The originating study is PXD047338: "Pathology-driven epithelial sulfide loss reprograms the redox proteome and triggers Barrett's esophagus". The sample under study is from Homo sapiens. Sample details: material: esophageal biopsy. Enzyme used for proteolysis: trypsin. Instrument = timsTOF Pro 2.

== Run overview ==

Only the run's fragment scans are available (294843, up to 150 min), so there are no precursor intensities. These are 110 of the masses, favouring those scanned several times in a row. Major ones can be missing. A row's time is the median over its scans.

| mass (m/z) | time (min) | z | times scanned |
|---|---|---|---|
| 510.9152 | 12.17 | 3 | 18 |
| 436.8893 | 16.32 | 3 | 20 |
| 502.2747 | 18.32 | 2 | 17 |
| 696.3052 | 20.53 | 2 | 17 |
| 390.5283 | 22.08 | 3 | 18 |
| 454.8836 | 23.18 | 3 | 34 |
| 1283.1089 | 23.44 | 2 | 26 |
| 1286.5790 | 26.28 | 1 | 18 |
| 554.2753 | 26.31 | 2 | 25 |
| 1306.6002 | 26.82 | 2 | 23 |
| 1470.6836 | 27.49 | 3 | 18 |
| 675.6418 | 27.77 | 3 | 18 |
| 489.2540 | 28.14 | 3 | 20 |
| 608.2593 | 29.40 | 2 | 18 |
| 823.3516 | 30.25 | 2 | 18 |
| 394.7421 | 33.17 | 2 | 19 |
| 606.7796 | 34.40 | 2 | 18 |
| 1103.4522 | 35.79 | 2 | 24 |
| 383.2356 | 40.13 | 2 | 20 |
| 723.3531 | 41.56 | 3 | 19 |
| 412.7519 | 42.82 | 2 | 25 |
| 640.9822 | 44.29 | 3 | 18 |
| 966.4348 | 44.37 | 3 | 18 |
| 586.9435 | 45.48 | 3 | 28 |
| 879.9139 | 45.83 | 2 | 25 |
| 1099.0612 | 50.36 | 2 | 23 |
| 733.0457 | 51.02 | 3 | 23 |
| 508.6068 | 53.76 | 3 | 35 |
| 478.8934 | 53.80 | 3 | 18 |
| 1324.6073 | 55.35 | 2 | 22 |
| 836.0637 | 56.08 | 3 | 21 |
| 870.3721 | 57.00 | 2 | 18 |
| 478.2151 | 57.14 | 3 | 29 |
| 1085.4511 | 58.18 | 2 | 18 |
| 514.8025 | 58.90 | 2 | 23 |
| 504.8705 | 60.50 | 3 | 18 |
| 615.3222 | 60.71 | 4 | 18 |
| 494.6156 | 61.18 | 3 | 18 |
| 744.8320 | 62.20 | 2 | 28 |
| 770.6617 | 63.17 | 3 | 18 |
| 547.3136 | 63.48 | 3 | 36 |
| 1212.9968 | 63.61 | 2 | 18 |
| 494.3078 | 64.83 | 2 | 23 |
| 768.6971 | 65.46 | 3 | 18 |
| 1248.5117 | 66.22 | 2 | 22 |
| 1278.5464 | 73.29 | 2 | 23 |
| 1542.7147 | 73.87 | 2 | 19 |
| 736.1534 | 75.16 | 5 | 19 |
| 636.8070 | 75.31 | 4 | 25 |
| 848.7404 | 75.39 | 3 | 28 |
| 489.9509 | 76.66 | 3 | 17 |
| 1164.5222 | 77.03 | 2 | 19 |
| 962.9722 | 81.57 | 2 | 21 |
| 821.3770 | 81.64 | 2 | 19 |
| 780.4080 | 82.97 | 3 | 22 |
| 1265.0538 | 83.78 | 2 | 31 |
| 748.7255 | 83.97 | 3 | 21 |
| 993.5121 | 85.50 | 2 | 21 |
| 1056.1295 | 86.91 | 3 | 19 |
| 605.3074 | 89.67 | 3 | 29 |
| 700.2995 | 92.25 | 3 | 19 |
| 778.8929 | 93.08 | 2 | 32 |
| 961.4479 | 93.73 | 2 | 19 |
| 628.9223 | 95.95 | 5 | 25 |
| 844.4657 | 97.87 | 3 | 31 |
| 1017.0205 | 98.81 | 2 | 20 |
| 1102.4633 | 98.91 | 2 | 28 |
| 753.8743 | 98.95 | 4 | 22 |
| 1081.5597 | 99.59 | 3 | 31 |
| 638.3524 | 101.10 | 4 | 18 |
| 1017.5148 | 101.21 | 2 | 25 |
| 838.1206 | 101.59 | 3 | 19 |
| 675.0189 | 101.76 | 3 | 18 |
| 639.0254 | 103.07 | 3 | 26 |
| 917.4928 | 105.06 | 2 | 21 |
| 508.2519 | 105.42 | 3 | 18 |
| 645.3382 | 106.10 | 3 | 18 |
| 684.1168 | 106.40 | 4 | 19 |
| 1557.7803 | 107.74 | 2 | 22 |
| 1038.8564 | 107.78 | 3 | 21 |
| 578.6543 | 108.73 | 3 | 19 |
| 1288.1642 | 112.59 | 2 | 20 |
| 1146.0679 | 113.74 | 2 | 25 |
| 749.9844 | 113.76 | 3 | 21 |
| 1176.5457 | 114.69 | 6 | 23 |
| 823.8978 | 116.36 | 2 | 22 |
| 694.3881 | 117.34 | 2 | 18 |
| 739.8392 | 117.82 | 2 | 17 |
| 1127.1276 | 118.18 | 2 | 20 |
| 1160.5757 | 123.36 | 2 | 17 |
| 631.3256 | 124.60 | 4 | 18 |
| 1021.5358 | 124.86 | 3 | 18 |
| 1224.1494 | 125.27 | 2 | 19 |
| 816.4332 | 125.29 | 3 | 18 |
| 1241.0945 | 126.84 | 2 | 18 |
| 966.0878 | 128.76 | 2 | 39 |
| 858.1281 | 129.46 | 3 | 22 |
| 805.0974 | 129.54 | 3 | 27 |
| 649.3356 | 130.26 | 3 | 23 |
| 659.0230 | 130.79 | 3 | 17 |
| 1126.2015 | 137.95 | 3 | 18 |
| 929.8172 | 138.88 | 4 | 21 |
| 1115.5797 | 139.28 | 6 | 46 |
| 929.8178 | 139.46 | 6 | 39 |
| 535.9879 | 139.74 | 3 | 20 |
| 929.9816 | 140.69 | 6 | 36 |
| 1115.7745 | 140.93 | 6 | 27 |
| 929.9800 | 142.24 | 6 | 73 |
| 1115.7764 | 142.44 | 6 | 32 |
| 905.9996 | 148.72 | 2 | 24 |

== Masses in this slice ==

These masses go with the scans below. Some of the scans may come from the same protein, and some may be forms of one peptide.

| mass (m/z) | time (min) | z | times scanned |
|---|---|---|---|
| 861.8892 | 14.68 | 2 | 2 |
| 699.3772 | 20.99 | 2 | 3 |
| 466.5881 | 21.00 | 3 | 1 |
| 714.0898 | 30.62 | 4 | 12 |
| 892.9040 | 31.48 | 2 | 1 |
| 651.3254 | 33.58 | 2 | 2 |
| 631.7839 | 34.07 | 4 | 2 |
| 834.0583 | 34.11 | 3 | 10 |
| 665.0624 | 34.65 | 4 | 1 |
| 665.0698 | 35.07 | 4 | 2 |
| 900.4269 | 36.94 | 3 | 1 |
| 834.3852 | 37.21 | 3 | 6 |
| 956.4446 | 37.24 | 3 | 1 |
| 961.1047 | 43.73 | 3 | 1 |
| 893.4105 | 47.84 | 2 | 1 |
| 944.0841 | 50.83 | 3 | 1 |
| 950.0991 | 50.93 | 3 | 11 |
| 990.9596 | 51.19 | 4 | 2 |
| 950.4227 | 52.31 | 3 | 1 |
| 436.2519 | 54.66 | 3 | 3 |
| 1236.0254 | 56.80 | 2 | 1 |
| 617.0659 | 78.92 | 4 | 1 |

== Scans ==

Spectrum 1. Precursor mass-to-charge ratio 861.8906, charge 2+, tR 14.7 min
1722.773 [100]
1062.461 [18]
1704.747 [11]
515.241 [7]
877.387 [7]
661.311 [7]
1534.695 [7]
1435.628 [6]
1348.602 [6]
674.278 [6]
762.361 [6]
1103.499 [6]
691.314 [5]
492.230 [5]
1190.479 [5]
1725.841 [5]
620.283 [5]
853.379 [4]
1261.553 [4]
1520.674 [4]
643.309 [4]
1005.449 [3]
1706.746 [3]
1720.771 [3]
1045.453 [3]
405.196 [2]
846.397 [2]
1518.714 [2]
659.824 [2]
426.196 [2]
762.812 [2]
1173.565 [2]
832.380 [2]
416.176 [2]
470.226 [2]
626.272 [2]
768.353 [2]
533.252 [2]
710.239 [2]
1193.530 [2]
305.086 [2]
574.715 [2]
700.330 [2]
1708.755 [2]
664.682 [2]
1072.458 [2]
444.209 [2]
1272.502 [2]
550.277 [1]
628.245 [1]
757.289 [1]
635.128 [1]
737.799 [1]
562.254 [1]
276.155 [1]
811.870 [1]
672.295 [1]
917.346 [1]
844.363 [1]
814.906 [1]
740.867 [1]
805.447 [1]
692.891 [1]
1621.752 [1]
What each peak is: 1722.77 = precursor; 1062.46 = y10; 515.24 = b6-H2O; 877.39 = y8; 661.31 = b7; 1534.70 = y15; 1435.63 = y14; 1348.60 = y13; 762.36 = y7; 1103.50 = b12; 691.31 = y6; 492.23 = y4; 620.28 = y5; 853.38 = precursor-NH3++; 1261.55 = y12; 643.31 = b7-H2O; 1005.45 = y9; 1045.45 = y10-NH3; 405.20 = y3; 846.40 = b9; 416.18 = internal AQSE; 533.25 = b6; 700.33 = b8-H2O; 444.21 = b5-H2O; 276.16 = y2; 1621.75 = y16
Candidate: TSVSSAQGQDAAQSEEK
Estimated confidence: 99%
Other contenders: none close

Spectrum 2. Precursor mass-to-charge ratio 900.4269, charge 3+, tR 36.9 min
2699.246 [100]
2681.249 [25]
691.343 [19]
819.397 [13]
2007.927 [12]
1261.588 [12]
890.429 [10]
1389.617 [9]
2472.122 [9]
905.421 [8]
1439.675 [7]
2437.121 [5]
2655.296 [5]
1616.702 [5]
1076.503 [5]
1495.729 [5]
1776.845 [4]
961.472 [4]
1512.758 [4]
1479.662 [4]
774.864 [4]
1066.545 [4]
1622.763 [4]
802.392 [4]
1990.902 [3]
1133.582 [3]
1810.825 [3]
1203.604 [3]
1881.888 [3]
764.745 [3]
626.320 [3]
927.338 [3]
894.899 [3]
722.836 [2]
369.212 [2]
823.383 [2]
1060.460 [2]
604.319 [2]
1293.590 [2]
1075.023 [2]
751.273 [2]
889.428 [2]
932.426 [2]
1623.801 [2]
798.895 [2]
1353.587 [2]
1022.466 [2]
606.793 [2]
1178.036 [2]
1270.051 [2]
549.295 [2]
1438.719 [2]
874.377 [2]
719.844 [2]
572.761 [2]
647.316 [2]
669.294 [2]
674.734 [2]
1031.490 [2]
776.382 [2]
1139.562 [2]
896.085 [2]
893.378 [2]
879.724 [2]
What each peak is: 691.34 = y5; 819.40 = y6; 1261.59 = y11; 890.43 = y7; 1389.62 = y12; 905.42 = b18++; 1616.70 = y15-H2O; 1076.50 = y9; 1495.73 = b15; 961.47 = y8; 1990.90 = b20-H2O; 1293.59 = y24++; 932.43 = b19-NH3++; 1623.80 = b16; 1438.72 = b14; 719.84 = b14++; 647.32 = b13-NH3++
Candidate: LDQGNLHTSVSSAQGQDAAQSEEK[Carbamyl]R
Estimated confidence: 40%
Other contenders: another sequence or form, probability 60%

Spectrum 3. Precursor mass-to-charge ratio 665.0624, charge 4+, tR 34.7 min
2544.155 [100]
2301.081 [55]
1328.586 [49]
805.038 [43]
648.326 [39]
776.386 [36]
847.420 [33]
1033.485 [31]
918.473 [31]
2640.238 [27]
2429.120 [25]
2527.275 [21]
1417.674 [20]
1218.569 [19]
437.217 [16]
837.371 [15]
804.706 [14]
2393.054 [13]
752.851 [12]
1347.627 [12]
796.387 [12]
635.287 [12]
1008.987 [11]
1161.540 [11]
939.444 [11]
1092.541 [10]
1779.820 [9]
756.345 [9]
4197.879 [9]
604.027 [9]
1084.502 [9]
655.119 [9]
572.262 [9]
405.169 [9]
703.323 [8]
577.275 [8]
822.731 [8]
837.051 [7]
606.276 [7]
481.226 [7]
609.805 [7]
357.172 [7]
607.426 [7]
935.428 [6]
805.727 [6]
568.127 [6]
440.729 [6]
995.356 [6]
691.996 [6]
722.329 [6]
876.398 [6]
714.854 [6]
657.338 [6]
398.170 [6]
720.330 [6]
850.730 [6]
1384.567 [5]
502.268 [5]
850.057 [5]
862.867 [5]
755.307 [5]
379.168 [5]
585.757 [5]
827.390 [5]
What each peak is: 2544.16 = y24; 2301.08 = y22; 648.33 = y5; 776.39 = y6; 847.42 = y7; 1033.49 = y9; 918.47 = y8; 2429.12 = y23; 1417.67 = y13; 1218.57 = y11; 752.85 = y14++; 1161.54 = y10; 572.26 = y10-H2O++; 577.28 = b11++; 357.17 = b3; 720.33 = b14++
Candidate: LDQGN[Deamidated]LHTSVSSAQGQDAAQSEEKR
Estimated confidence: 85%
Other contenders: another sequence or form, probability 15%

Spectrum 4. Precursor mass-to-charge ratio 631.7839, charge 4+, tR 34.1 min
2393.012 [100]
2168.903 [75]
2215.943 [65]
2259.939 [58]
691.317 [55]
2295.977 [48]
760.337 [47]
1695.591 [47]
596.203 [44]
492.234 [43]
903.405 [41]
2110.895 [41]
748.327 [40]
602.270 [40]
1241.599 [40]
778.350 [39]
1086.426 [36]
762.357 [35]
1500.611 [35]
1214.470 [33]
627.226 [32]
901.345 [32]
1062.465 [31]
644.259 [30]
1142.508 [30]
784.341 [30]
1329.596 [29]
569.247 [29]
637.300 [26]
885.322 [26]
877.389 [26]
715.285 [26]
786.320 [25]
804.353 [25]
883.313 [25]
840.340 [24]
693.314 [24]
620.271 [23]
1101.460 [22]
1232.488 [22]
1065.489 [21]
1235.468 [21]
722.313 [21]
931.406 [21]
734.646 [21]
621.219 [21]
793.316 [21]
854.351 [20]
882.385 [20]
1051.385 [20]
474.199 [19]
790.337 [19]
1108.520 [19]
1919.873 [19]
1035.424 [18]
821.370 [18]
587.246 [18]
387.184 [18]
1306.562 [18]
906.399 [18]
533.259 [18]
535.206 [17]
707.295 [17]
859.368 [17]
What each peak is: 2393.01 = y23-H2O; 2295.98 = y22; 2110.90 = y20; 1086.43 = y10; 1214.47 = y11; 627.23 = y5-NH3; 901.35 = y8; 644.26 = y5; 715.29 = y6; 786.32 = y7; 804.35 = y23+++; 535.21 = y10-NH3++
Candidate: LDQGNLHTSVSSAQGQDAAQSEEK, carrying an aluminium ion in place of three protons (+23.958 Da) at an undetermined site
Estimated confidence: 40%
Other contenders: another sequence or form, probability 60%

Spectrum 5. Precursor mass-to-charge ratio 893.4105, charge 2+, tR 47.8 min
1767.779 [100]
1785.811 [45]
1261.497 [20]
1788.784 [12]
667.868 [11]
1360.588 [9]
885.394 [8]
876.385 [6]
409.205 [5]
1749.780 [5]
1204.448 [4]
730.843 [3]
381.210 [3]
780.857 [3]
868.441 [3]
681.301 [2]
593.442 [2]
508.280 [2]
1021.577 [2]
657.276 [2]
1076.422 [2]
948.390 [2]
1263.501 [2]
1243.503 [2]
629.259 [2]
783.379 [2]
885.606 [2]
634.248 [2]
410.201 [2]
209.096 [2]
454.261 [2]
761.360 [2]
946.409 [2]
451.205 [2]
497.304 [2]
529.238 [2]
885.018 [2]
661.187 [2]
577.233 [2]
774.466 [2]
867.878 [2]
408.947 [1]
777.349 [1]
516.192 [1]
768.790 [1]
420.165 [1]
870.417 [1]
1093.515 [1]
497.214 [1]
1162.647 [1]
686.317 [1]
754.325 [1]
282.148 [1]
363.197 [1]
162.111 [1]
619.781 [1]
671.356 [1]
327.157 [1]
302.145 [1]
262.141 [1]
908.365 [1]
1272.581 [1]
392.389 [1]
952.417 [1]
What each peak is: 1785.81 = precursor; 1360.59 = y11; 409.21 = b4-NH3; 780.86 = y13++; 508.28 = b5-NH3; 1243.50 = y10-H2O; 629.26 = y5; 209.10 = b2-NH3; 946.41 = y7; 497.21 = y4-NH3; 754.33 = b13-NH3++; 1272.58 = b11
Candidate: QPTVVGEEW[Dioxidation]VDDHSR
Estimated confidence: 40%
Other contenders: another sequence or form, probability 60%

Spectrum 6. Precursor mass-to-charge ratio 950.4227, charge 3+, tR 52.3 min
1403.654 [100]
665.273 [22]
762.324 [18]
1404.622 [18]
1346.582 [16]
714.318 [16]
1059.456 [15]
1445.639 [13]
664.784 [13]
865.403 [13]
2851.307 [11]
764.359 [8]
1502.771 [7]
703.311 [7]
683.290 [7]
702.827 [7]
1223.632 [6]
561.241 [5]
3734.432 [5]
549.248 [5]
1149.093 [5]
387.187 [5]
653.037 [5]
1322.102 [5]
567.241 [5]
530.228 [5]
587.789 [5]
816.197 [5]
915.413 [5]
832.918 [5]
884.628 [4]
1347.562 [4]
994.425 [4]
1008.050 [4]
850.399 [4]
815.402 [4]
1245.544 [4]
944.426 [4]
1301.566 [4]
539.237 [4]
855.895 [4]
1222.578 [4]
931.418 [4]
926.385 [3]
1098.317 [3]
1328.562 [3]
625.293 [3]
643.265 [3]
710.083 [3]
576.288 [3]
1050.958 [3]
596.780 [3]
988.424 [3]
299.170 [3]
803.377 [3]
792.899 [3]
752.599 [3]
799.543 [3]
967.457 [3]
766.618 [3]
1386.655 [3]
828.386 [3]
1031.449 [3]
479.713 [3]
What each peak is: 1403.65 = y15; 762.32 = b6; 1346.58 = b12; 1059.46 = b9; 1445.64 = b13; 865.40 = y9; 764.36 = y8; 561.24 = b4; 387.19 = internal GETV; 944.43 = precursor-NH3+++; 1328.56 = b12-H2O; 625.29 = y13++; 596.78 = y12++; 988.42 = b8
Candidate: WM[Oxidation]QVSNPEAGETVPGGQAQTGASTESGR isolated at M+1
Estimated confidence: 60%
Other contenders: WM[Oxidation]QVSNPEAGETVPGGQAQ[Deamidated]TGASTESGR, probability 10%; WM[Oxidation]QVSNPEAGETVPGGQ[Deamidated]AQTGASTESGR, probability 5%; W[Oxidation]MQVSNPEAGETVPGGQAQ[Deamidated]TGASTESGR, probability 5%; another sequence or form, probability 20%

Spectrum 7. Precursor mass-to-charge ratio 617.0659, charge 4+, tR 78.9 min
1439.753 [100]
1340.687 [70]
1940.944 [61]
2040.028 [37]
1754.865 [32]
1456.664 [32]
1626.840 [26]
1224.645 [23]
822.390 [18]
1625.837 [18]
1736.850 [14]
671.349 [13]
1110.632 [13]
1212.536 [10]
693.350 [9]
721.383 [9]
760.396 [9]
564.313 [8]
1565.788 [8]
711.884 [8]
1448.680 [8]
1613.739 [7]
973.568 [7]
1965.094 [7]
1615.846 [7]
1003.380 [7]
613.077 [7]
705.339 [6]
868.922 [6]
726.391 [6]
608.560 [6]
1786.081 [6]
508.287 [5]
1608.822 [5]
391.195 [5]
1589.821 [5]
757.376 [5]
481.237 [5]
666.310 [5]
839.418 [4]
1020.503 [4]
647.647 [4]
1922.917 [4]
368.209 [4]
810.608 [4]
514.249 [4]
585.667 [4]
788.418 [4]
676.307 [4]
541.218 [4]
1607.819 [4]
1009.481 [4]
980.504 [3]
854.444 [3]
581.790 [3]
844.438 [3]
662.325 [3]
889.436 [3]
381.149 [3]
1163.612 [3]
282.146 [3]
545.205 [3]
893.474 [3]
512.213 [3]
What each peak is: 1439.75 = y12; 1340.69 = y11; 1940.94 = y16; 2040.03 = y17; 1754.87 = y14; 1626.84 = y13 M+1; 822.39 = b8-H2O; 1625.84 = y13; 1736.85 = y14-H2O; 1110.63 = y9; 693.35 = b7-H2O; 564.31 = b6-H2O; 711.88 = y12-NH3++; 973.57 = y8; 868.92 = y14-H2O++; 1608.82 = y13-NH3; 1020.50 = y17++; 647.65 = y16+++; 1922.92 = y16-H2O; 1607.82 = y13-H2O; 1009.48 = b9-NH3; 662.33 = y11-NH3++
Candidate: QPTVVGEEWVDDHSRETVILR
Estimated confidence: 90%
Other contenders: none close

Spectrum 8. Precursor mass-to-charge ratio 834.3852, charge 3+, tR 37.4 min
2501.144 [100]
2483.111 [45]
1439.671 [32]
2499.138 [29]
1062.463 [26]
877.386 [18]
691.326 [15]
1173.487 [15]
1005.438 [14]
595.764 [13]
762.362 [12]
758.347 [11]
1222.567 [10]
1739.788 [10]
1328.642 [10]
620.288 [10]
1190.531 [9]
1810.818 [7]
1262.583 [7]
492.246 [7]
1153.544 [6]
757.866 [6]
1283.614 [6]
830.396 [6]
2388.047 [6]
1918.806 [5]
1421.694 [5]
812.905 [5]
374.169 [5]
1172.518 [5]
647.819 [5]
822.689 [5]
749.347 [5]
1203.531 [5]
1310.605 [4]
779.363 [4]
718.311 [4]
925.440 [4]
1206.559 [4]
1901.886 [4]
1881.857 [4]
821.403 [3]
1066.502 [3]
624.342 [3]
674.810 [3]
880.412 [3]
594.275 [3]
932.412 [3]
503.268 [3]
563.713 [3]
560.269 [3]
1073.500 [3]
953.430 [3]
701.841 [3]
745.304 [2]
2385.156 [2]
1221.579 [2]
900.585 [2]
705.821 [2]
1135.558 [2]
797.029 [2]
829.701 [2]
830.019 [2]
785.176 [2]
Against scan 3, this peptide measures about 156.09 Da lighter. Moved by the same mass: scan 3's y6 to 620.29 (y5 here), y7 to 691.33 (y6 here), y9 to 877.39 (y8 here), y10 to 1005.44 (y9 here), y11 to 1062.46 (y10 here).
What each peak is: 2501.14 = precursor; 1439.67 = b14; 1062.46 = y10; 877.39 = y8; 691.33 = y6; 1173.49 = y11-NH3; 1005.44 = y9; 595.76 = y11++; 762.36 = y7; 758.35 = y22+++; 1222.57 = b12-H2O; 1739.79 = b17; 620.29 = y5; 1190.53 = y11; 1810.82 = b18; 1153.54 = b11; 2388.05 = y23; 1172.52 = y11-H2O; 779.36 = b7; 718.31 = y14++; 1881.86 = b19; 1066.50 = b10; 674.81 = y13++; 880.41 = b8; 932.41 = b19-H2O++
Candidate: LDQGN[Deamidated]LHTSVSSAQGQDAAQSEEK
Estimated confidence: 75%
Other contenders: LDQ[Deamidated]GNLHTSVSSAQGQDAAQSEEK, probability 15%
The fragments leave the site open.

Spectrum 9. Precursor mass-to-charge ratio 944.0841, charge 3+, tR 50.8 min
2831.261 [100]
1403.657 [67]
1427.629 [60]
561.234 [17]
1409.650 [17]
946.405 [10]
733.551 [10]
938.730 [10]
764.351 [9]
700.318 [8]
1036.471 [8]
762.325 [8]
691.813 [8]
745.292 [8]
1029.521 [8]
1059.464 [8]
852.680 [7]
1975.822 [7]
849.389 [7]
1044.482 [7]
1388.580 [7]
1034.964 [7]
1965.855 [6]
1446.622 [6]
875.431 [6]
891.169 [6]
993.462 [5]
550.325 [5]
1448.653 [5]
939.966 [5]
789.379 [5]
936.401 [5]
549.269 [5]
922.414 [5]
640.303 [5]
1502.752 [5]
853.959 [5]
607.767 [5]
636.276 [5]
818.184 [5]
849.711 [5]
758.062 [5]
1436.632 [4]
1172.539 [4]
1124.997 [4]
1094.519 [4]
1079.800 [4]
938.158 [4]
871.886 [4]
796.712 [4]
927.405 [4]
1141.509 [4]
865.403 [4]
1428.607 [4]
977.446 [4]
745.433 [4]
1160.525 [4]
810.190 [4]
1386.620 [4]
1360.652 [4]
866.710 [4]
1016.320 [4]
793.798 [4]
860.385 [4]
What each peak is: 1403.66 = y15; 1427.63 = b13; 764.35 = y8; 762.33 = b6; 745.29 = b6-NH3; 1059.46 = b9; 849.39 = y18-NH3++; 1034.96 = y22++; 1965.86 = b19; 993.46 = y10; 549.27 = y5; 865.40 = y9; 977.45 = y21-H2O++; 1386.62 = y15-NH3
Candidate: WM[Oxidation]QVSNPEAGET[Dehydrated]VPGGQAQTGASTESGR
Estimated confidence: 20%
Other contenders: WM[Oxidation]QVSNPEAGE[Dehydrated]TVPGGQAQTGASTESGR, probability 10%; W[Oxidation]MQVSNPEAGE[Dehydrated]TVPGGQAQTGASTESGR, probability 5%; another sequence or form, probability 65%
The fragments leave the site open.

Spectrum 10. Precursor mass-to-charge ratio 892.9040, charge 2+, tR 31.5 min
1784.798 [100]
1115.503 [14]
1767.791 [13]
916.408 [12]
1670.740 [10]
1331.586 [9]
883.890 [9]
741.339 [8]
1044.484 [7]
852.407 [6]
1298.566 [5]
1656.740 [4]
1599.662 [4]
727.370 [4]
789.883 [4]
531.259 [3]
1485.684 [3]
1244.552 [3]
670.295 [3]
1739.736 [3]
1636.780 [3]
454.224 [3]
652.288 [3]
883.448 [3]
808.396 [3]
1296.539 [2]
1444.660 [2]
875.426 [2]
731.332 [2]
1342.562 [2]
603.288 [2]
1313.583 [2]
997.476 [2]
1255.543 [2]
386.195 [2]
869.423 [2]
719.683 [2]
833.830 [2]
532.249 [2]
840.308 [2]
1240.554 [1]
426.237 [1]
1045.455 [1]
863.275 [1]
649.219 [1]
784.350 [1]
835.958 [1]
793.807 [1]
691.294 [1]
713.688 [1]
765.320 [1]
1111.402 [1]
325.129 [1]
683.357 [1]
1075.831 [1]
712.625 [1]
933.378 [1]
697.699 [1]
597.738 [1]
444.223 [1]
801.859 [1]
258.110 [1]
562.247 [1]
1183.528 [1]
What each peak is: 1784.80 = precursor; 1115.50 = y11; 916.41 = y9; 1670.74 = y16; 1331.59 = y13; 883.89 = precursor-H2O++; 741.34 = b8; 1044.48 = y10; 531.26 = y5; 1244.55 = y12; 670.30 = b7; 454.22 = b5; 652.29 = b7-H2O; 1444.66 = y14; 731.33 = y7; 1313.58 = y13-H2O; 426.24 = a5; 444.22 = y4; 1183.53 = b12
Candidate: GGPELSEAQGQEASGPDR
Estimated confidence: 99%
Other contenders: none close

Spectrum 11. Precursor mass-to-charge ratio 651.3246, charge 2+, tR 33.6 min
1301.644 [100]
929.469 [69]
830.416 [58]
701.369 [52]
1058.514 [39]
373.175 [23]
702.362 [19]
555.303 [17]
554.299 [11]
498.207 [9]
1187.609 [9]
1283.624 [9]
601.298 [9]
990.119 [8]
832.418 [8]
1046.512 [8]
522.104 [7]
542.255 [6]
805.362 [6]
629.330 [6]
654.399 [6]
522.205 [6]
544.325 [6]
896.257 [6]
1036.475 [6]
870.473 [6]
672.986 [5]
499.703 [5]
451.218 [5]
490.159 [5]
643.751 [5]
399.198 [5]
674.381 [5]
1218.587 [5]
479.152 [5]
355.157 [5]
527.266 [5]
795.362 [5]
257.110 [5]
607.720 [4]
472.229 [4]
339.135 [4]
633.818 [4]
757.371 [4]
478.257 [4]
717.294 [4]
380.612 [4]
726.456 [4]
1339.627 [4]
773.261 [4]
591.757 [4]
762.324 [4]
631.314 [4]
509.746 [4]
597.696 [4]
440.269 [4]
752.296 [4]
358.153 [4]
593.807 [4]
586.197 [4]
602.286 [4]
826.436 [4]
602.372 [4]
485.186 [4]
What each peak is: 1301.64 = precursor; 929.47 = y9; 830.42 = y8; 701.37 = y7; 1058.51 = y10; 373.18 = b3; 554.30 = y6; 805.36 = b7; 355.16 = b3-H2O; 472.23 = b4; 440.27 = y4; 593.81 = y11++
Candidate: DKEVEFGGPAPR
Estimated confidence: 99%
Other contenders: none close

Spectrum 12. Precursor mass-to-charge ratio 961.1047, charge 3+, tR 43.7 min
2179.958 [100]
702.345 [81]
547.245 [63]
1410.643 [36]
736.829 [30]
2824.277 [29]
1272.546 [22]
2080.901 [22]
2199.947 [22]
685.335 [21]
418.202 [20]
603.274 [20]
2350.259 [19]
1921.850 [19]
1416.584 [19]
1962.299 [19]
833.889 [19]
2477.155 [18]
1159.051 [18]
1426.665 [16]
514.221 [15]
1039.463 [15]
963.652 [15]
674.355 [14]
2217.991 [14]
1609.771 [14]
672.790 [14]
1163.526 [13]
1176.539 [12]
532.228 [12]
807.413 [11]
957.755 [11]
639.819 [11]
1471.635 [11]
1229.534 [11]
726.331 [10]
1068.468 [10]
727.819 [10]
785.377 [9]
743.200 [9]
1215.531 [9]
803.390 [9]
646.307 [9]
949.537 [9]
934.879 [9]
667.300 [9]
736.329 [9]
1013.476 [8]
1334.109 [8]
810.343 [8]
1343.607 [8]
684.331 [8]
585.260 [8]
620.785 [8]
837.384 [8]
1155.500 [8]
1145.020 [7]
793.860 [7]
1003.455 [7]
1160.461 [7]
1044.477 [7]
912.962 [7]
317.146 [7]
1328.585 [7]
What each peak is: 2179.96 = y20; 702.35 = b7; 547.25 = y4; 418.20 = y3; 603.27 = b6; 1159.05 = b23-H2O++; 514.22 = b5-H2O; 2217.99 = b22-H2O; 532.23 = b5; 1229.53 = y10; 785.38 = b8-H2O; 803.39 = b8; 646.31 = y5; 684.33 = b7-H2O; 585.26 = b6-H2O; 1003.46 = b20++; 317.15 = b3
Candidate: SQTSQAVTGGHTQIQAGS[Formyl]HTETVEQDR
Estimated confidence: 20%
Other contenders: SQTSQAVTGGHTQIQAGSHT[Formyl]ETVEQDR, probability 15%; another sequence or form, probability 65%
The fragments leave the site open.

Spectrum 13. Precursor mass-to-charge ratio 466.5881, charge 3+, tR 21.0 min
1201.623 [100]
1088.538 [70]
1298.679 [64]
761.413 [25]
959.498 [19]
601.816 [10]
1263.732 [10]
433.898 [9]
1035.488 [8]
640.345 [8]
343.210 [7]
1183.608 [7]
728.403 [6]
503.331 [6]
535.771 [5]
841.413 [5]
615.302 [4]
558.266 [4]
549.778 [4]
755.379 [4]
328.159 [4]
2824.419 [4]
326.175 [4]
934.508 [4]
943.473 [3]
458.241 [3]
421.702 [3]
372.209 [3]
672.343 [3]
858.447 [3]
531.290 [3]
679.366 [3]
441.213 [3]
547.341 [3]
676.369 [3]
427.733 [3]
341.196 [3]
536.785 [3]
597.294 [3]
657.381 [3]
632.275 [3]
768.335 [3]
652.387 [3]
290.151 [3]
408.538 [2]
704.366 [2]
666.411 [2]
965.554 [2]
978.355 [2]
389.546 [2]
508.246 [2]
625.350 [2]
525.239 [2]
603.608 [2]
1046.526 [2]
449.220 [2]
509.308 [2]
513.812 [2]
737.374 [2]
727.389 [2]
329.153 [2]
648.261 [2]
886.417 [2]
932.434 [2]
What each peak is: 1201.62 = y11; 1088.54 = y10; 1298.68 = y12; 959.50 = y9; 640.35 = y6-NH3; 343.21 = y3; 1183.61 = y11-H2O; 535.77 = y10-H2O++; 841.41 = y8-NH3; 858.45 = y8; 657.38 = y6; 727.39 = y7-NH3
Candidate: VPLETNSSARPAR
Estimated confidence: 99%
Other contenders: none close

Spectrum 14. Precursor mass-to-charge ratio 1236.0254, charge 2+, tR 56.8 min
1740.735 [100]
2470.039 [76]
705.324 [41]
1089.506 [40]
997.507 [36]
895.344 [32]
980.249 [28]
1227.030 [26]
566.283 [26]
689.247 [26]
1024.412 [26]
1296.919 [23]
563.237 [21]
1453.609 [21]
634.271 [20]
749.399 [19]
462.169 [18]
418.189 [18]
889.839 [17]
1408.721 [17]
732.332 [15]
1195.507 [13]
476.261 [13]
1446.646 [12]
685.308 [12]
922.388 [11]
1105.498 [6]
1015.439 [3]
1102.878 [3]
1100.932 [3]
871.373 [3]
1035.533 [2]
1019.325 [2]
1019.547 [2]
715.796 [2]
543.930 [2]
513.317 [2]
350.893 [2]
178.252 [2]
What each peak is: none made
Candidate: no reliable match

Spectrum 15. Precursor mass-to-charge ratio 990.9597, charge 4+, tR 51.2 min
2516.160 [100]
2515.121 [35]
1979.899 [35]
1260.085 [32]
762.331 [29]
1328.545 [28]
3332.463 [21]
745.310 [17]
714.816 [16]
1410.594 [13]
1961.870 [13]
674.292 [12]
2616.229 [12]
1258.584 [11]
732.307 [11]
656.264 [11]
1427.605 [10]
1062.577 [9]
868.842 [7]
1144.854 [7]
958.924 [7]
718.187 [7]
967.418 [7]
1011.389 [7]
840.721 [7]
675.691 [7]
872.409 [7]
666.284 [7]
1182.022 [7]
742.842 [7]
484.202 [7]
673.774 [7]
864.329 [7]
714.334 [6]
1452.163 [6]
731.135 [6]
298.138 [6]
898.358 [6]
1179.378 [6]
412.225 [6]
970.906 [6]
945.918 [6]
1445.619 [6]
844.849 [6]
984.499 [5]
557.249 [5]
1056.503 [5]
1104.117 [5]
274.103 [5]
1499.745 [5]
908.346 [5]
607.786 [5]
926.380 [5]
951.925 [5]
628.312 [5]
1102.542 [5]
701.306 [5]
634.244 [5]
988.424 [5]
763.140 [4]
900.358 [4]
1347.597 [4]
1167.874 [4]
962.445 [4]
What each peak is: none made
Candidate: unknown

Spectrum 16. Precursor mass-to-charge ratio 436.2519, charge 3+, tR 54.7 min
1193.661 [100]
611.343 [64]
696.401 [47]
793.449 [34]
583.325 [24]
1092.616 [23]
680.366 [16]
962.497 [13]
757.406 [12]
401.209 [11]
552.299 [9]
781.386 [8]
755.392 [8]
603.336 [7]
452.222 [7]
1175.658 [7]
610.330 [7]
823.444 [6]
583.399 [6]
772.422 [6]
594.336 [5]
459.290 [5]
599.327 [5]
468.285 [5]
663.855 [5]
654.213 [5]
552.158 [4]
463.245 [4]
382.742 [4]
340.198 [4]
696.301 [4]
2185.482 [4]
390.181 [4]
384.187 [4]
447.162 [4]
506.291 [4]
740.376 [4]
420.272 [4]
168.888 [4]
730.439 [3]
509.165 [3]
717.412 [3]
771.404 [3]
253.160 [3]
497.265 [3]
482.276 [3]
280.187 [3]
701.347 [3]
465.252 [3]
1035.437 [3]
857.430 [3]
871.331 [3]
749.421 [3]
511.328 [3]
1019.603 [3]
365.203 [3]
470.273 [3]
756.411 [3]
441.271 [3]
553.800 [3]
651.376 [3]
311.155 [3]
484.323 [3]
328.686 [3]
What each peak is: 1193.66 = y10; 611.34 = y5; 696.40 = b6; 793.45 = b7; 1092.62 = y9; 962.50 = y8-NH3; 401.21 = y3; 1175.66 = y10-H2O; 823.44 = y7; 594.34 = y5-NH3; 340.20 = b6-NH3++; 384.19 = y3-NH3; 497.27 = y4-NH3; 484.32 = b4
Candidate: ITLRPDPLPER
Estimated confidence: 99%
Other contenders: none close

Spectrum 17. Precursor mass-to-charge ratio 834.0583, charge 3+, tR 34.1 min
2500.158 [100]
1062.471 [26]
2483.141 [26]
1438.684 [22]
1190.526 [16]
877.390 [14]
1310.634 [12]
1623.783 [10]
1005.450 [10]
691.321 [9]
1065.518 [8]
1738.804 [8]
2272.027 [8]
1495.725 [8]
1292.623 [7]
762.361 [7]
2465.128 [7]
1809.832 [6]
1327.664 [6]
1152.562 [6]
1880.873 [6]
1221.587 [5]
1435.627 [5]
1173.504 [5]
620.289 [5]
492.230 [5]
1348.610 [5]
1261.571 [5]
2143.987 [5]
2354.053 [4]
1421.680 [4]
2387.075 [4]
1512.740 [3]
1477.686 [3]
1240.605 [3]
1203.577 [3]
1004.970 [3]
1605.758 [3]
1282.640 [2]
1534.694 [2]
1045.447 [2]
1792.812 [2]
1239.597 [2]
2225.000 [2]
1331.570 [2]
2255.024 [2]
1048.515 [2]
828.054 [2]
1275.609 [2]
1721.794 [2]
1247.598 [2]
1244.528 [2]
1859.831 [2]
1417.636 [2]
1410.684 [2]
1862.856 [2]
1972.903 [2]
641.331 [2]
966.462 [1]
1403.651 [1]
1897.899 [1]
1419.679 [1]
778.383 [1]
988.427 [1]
Against scan 1, the neutral mass is about 777.39 Da heavier. Recurring here: scan 1's y7, y8, y9, y10, y12, y13, y14 and y15. Moved by the same mass: scan 1's b6 to 1310.63 (b13 here), b7 to 1438.68 (b14 here), b9 to 1623.78 (b16 here), b12 to 1880.87 (b19 here).
What each peak is: 2500.16 = precursor; 1062.47 = y10; 1438.68 = b14; 1190.53 = y11; 877.39 = y8; 1310.63 = b13; 1623.78 = b16; 1005.45 = y9; 691.32 = y6; 1065.52 = b10; 1738.80 = b17; 2272.03 = y22; 1495.73 = b15; 1292.62 = b13-H2O; 762.36 = y7; 1809.83 = b18; 1152.56 = b11; 1880.87 = b19; 1221.59 = b12-H2O; 1435.63 = y14; 1173.50 = y11-NH3; 620.29 = y5; 492.23 = y4; 1348.61 = y13; 1261.57 = y12; 2143.99 = y21; 2354.05 = b23; 1421.68 = b14-NH3; 2387.08 = y23; 1477.69 = b15-H2O; 1240.61 = b12 M+1; 1004.97 = b20++; 1605.76 = b16-H2O; 1282.64 = a13; 1534.69 = y15; 1045.45 = y10-NH3; 1792.81 = b18-NH3; 1239.60 = b12; 2225.00 = b22; 1331.57 = y13-NH3; 2255.02 = y22-NH3; 1048.52 = b10-NH3; 828.05 = precursor-H2O+++; 1721.79 = b17-NH3; 1244.53 = y12-NH3; 1859.83 = y18; 1417.64 = y14-H2O; 1862.86 = b19-H2O; 1972.90 = y19; 641.33 = b6; 966.46 = b9; 778.38 = b7; 988.43 = y9-NH3
Candidate: LDQGNLHTSVSSAQGQDAAQSEEK
Estimated confidence: 99%
Other contenders: none close

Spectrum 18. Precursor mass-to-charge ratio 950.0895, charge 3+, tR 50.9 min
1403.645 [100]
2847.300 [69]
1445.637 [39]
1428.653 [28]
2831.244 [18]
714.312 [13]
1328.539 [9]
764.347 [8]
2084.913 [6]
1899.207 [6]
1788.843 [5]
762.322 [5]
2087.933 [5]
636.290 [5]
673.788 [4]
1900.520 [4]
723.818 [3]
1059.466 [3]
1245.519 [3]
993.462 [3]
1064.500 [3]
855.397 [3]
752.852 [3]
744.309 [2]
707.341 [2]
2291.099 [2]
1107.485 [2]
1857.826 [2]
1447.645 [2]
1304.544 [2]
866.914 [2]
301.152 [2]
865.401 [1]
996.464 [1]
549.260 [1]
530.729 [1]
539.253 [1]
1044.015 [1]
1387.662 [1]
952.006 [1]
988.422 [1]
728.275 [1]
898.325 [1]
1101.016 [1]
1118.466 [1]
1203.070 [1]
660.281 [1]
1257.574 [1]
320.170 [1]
What each peak is: 1403.65 = y15; 1445.64 = b13; 1328.54 = b12-H2O; 764.35 = y8; 2084.91 = b20; 762.32 = b6; 636.29 = y6; 1059.47 = b9; 1245.52 = b11; 993.46 = y10; 1064.50 = y11; 744.31 = b6-H2O; 707.34 = y7; 866.91 = y18++; 301.15 = internal VSN; 865.40 = y9; 549.26 = y5; 988.42 = b8; 1101.02 = y23++
Candidate: WM[Oxidation]QVSNPEAGETVPGGQAQTGASTESGR
Estimated confidence: 99%
Other contenders: none close

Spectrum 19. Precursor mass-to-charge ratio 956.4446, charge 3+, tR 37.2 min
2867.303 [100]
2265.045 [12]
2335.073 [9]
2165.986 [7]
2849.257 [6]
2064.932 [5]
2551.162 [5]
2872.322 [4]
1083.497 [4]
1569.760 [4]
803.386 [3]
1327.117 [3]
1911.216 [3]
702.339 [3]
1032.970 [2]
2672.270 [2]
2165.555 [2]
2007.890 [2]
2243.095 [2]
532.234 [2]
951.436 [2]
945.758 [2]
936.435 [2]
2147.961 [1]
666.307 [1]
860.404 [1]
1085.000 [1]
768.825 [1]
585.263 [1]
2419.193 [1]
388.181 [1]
What each peak is: 2867.30 = precursor; 2265.05 = y21; 2165.99 = y20; 2064.93 = y19; 2551.16 = y24; 1083.50 = y20++; 803.39 = b8; 702.34 = b7; 1032.97 = y19++; 2007.89 = y18; 532.23 = b5; 2147.96 = y20-H2O; 860.40 = b9; 585.26 = b6-H2O
Candidate: SQTSQAVTGGHTQIQAGSHTETVE[Methyl]QDR
Estimated confidence: 15%
Other contenders: SQTSQAVTGGHTQIQAGSHTE[Methyl]TVEQDR, probability 15%; SQTSQAVTGGHTQIQAGSHTETVEQD[Methyl]R, probability 10%; another sequence or form, probability 60%
The fragments leave the site open.

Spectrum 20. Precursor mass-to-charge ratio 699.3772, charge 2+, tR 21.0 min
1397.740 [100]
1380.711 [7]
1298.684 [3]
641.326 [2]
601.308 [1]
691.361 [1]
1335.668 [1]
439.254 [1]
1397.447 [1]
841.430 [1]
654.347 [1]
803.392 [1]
What each peak is: 1298.68 = y12; 641.33 = y12-NH3++; 601.31 = y11++; 439.25 = b4; 841.43 = y8-NH3; 654.35 = b6
Candidate: VPLETNSSARPAR
Estimated confidence: 90%
Other contenders: none close

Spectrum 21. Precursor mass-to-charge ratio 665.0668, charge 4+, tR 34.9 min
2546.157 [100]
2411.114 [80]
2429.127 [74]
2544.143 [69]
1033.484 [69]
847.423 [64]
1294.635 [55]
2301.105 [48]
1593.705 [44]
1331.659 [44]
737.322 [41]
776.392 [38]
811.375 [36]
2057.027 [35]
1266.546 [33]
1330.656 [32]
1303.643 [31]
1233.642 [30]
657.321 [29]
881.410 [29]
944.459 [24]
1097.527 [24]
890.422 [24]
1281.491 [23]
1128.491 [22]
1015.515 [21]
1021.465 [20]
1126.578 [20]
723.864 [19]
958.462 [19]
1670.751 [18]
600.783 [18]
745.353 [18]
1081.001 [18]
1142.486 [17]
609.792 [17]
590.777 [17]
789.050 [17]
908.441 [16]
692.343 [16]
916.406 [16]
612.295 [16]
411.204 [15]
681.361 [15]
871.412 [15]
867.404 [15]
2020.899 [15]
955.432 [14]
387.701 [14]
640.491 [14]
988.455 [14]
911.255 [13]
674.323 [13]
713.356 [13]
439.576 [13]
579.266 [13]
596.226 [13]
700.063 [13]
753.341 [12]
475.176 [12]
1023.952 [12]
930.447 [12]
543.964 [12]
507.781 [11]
What each peak is: 2411.11 = y23-H2O; 2429.13 = y23; 2544.14 = y24; 1033.48 = y9; 847.42 = y7; 2301.11 = y22; 776.39 = y6; 881.41 = y17-NH3++; 600.78 = y11-H2O++; 609.79 = y11++; 674.32 = y12++; 753.34 = y14++
Candidate: LDQGNLHTSVSSAQ[Deamidated]GQDAAQSEEKR
Estimated confidence: 45%
Other contenders: LDQGNLHTSVSSAQGQDAAQSEEKR isolated at M+1, probability 30%; LDQGN[Deamidated]LHTSVSSAQGQDAAQSEEKR, probability 10%; another sequence or form, probability 15%

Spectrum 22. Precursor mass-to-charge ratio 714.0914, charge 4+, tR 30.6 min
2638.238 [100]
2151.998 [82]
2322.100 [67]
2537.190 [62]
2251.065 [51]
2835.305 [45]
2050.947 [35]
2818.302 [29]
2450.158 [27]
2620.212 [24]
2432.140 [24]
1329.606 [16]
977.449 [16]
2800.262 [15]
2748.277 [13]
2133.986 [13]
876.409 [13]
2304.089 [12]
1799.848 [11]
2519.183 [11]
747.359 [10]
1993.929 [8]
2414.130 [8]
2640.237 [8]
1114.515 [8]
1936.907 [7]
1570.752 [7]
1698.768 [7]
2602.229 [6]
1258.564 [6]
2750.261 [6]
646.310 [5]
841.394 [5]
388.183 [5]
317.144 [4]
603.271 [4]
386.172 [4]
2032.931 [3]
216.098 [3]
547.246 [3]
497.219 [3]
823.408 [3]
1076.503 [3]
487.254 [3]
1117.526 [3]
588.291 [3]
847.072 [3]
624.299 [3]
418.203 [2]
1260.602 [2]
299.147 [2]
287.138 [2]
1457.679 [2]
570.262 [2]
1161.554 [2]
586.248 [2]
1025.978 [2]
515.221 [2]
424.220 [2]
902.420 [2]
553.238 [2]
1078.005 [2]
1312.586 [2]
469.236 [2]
What each peak is: 2638.24 = y25; 2152.00 = y20; 2322.10 = y22; 2537.19 = y24; 2251.07 = y21; 2050.95 = y19; 2450.16 = y23; 2620.21 = y25-H2O; 2432.14 = y23-H2O; 1329.61 = y12; 977.45 = y8; 2748.28 = y26-H2O; 2133.99 = y20-H2O; 876.41 = y7; 2304.09 = y22-H2O; 1799.85 = y16; 2519.18 = y24-H2O; 747.36 = y6; 1993.93 = y18; 1114.52 = y9; 1936.91 = y17; 1570.75 = y14; 1258.56 = y11; 646.31 = y5; 841.39 = y15-NH3++; 388.18 = internal TSQA; 317.14 = b3; 603.27 = b6; 2032.93 = y19-H2O; 216.10 = b2; 547.25 = y4; 1076.50 = y20++; 1117.53 = y21-NH3++; 418.20 = y3; 1161.55 = y22++; 586.25 = b6-NH3; 1025.98 = y19++
Candidate: SQTSQAVTGGHTQIQAGSHTETVEQDR
Estimated confidence: 99%
Other contenders: none close

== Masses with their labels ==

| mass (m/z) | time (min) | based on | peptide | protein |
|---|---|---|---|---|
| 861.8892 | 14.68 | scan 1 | TSVSSAQGQDAAQSEEK | CRNN |
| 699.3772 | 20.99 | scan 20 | VPLETNSSARPAR | FAM83C |
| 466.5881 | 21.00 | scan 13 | VPLETNSSARPAR | FAM83C |
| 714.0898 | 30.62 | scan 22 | SQTSQAVTGGHTQIQAGSHTETVEQDR | CRNN |
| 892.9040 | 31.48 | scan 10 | GGPELSEAQGQEASGPDR | FAM83C |
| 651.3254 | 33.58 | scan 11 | DKEVEFGGPAPR | YLPM1 |
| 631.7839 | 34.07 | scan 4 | LDQGNLHTSVSSAQGQDAAQSEEK with an aluminium ion in place of three protons (+23.958 Da); the site is not settled (only a guess) | CRNN, if the peptide is right |
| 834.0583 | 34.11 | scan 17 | LDQGNLHTSVSSAQGQDAAQSEEK | CRNN |
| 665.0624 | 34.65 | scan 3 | LDQGN[Deamidated]LHTSVSSAQGQDAAQSEEKR | CRNN |
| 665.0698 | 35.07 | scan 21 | LDQGNLHTSVSSAQ[Deamidated]GQDAAQSEEKR (modification uncertain) | CRNN |
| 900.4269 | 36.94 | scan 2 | LDQGNLHTSVSSAQGQDAAQSEEK[Carbamyl]R (only a guess) | CRNN, if the peptide is right |
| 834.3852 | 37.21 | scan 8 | LDQGN[Deamidated]LHTSVSSAQGQDAAQSEEK (site uncertain) | CRNN |
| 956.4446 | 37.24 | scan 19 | SQTSQAVTGGHTQIQAGSHTETVE[Methyl]QDR (only a guess) | CRNN, if the peptide is right |
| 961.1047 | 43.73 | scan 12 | SQTSQAVTGGHTQIQAGS[Formyl]HTETVEQDR (only a guess) | CRNN, if the peptide is right |
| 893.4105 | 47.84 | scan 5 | QPTVVGEEW[Dioxidation]VDDHSR (only a guess) | CRNN, if the peptide is right |
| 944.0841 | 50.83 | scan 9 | WM[Oxidation]QVSNPEAGET[Dehydrated]VPGGQAQTGASTESGR (only a guess) | CRNN, if the peptide is right |
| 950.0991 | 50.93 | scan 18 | WM[Oxidation]QVSNPEAGETVPGGQAQTGASTESGR | CRNN |
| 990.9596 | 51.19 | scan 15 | not assigned | - |
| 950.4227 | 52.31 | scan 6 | WM[Oxidation]QVSNPEAGETVPGGQAQTGASTESGR isolated at M+1 (modification uncertain) | CRNN |
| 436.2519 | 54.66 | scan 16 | ITLRPDPLPER | YLPM1 |
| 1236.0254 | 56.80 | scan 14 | not assigned | - |
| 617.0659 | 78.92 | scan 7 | QPTVVGEEWVDDHSRETVILR | CRNN |

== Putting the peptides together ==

- Scans 1, 3, 6, 7, 8, 17, 18, 21 and 22: 6 peptides of Cornulin (CRNN, Q9UBG3). These scans cover residues 336-362, 387-414 and 434-479 of its 495 residues. Scans 2, 4, 5, 9, 12 and 19 may belong here too.
- Scans 10, 13 and 20: 2 peptides of Protein FAM83C (FAM83C, Q9BQN1). These scans cover residues 87-104 and 608-620 of its 747 residues.
- Scans 11 and 16: 2 peptides of YLP motif-containing protein 1 (YLPM1, P49750). These scans cover residues 1662-1672 and 1856-1867 of its 2146 residues.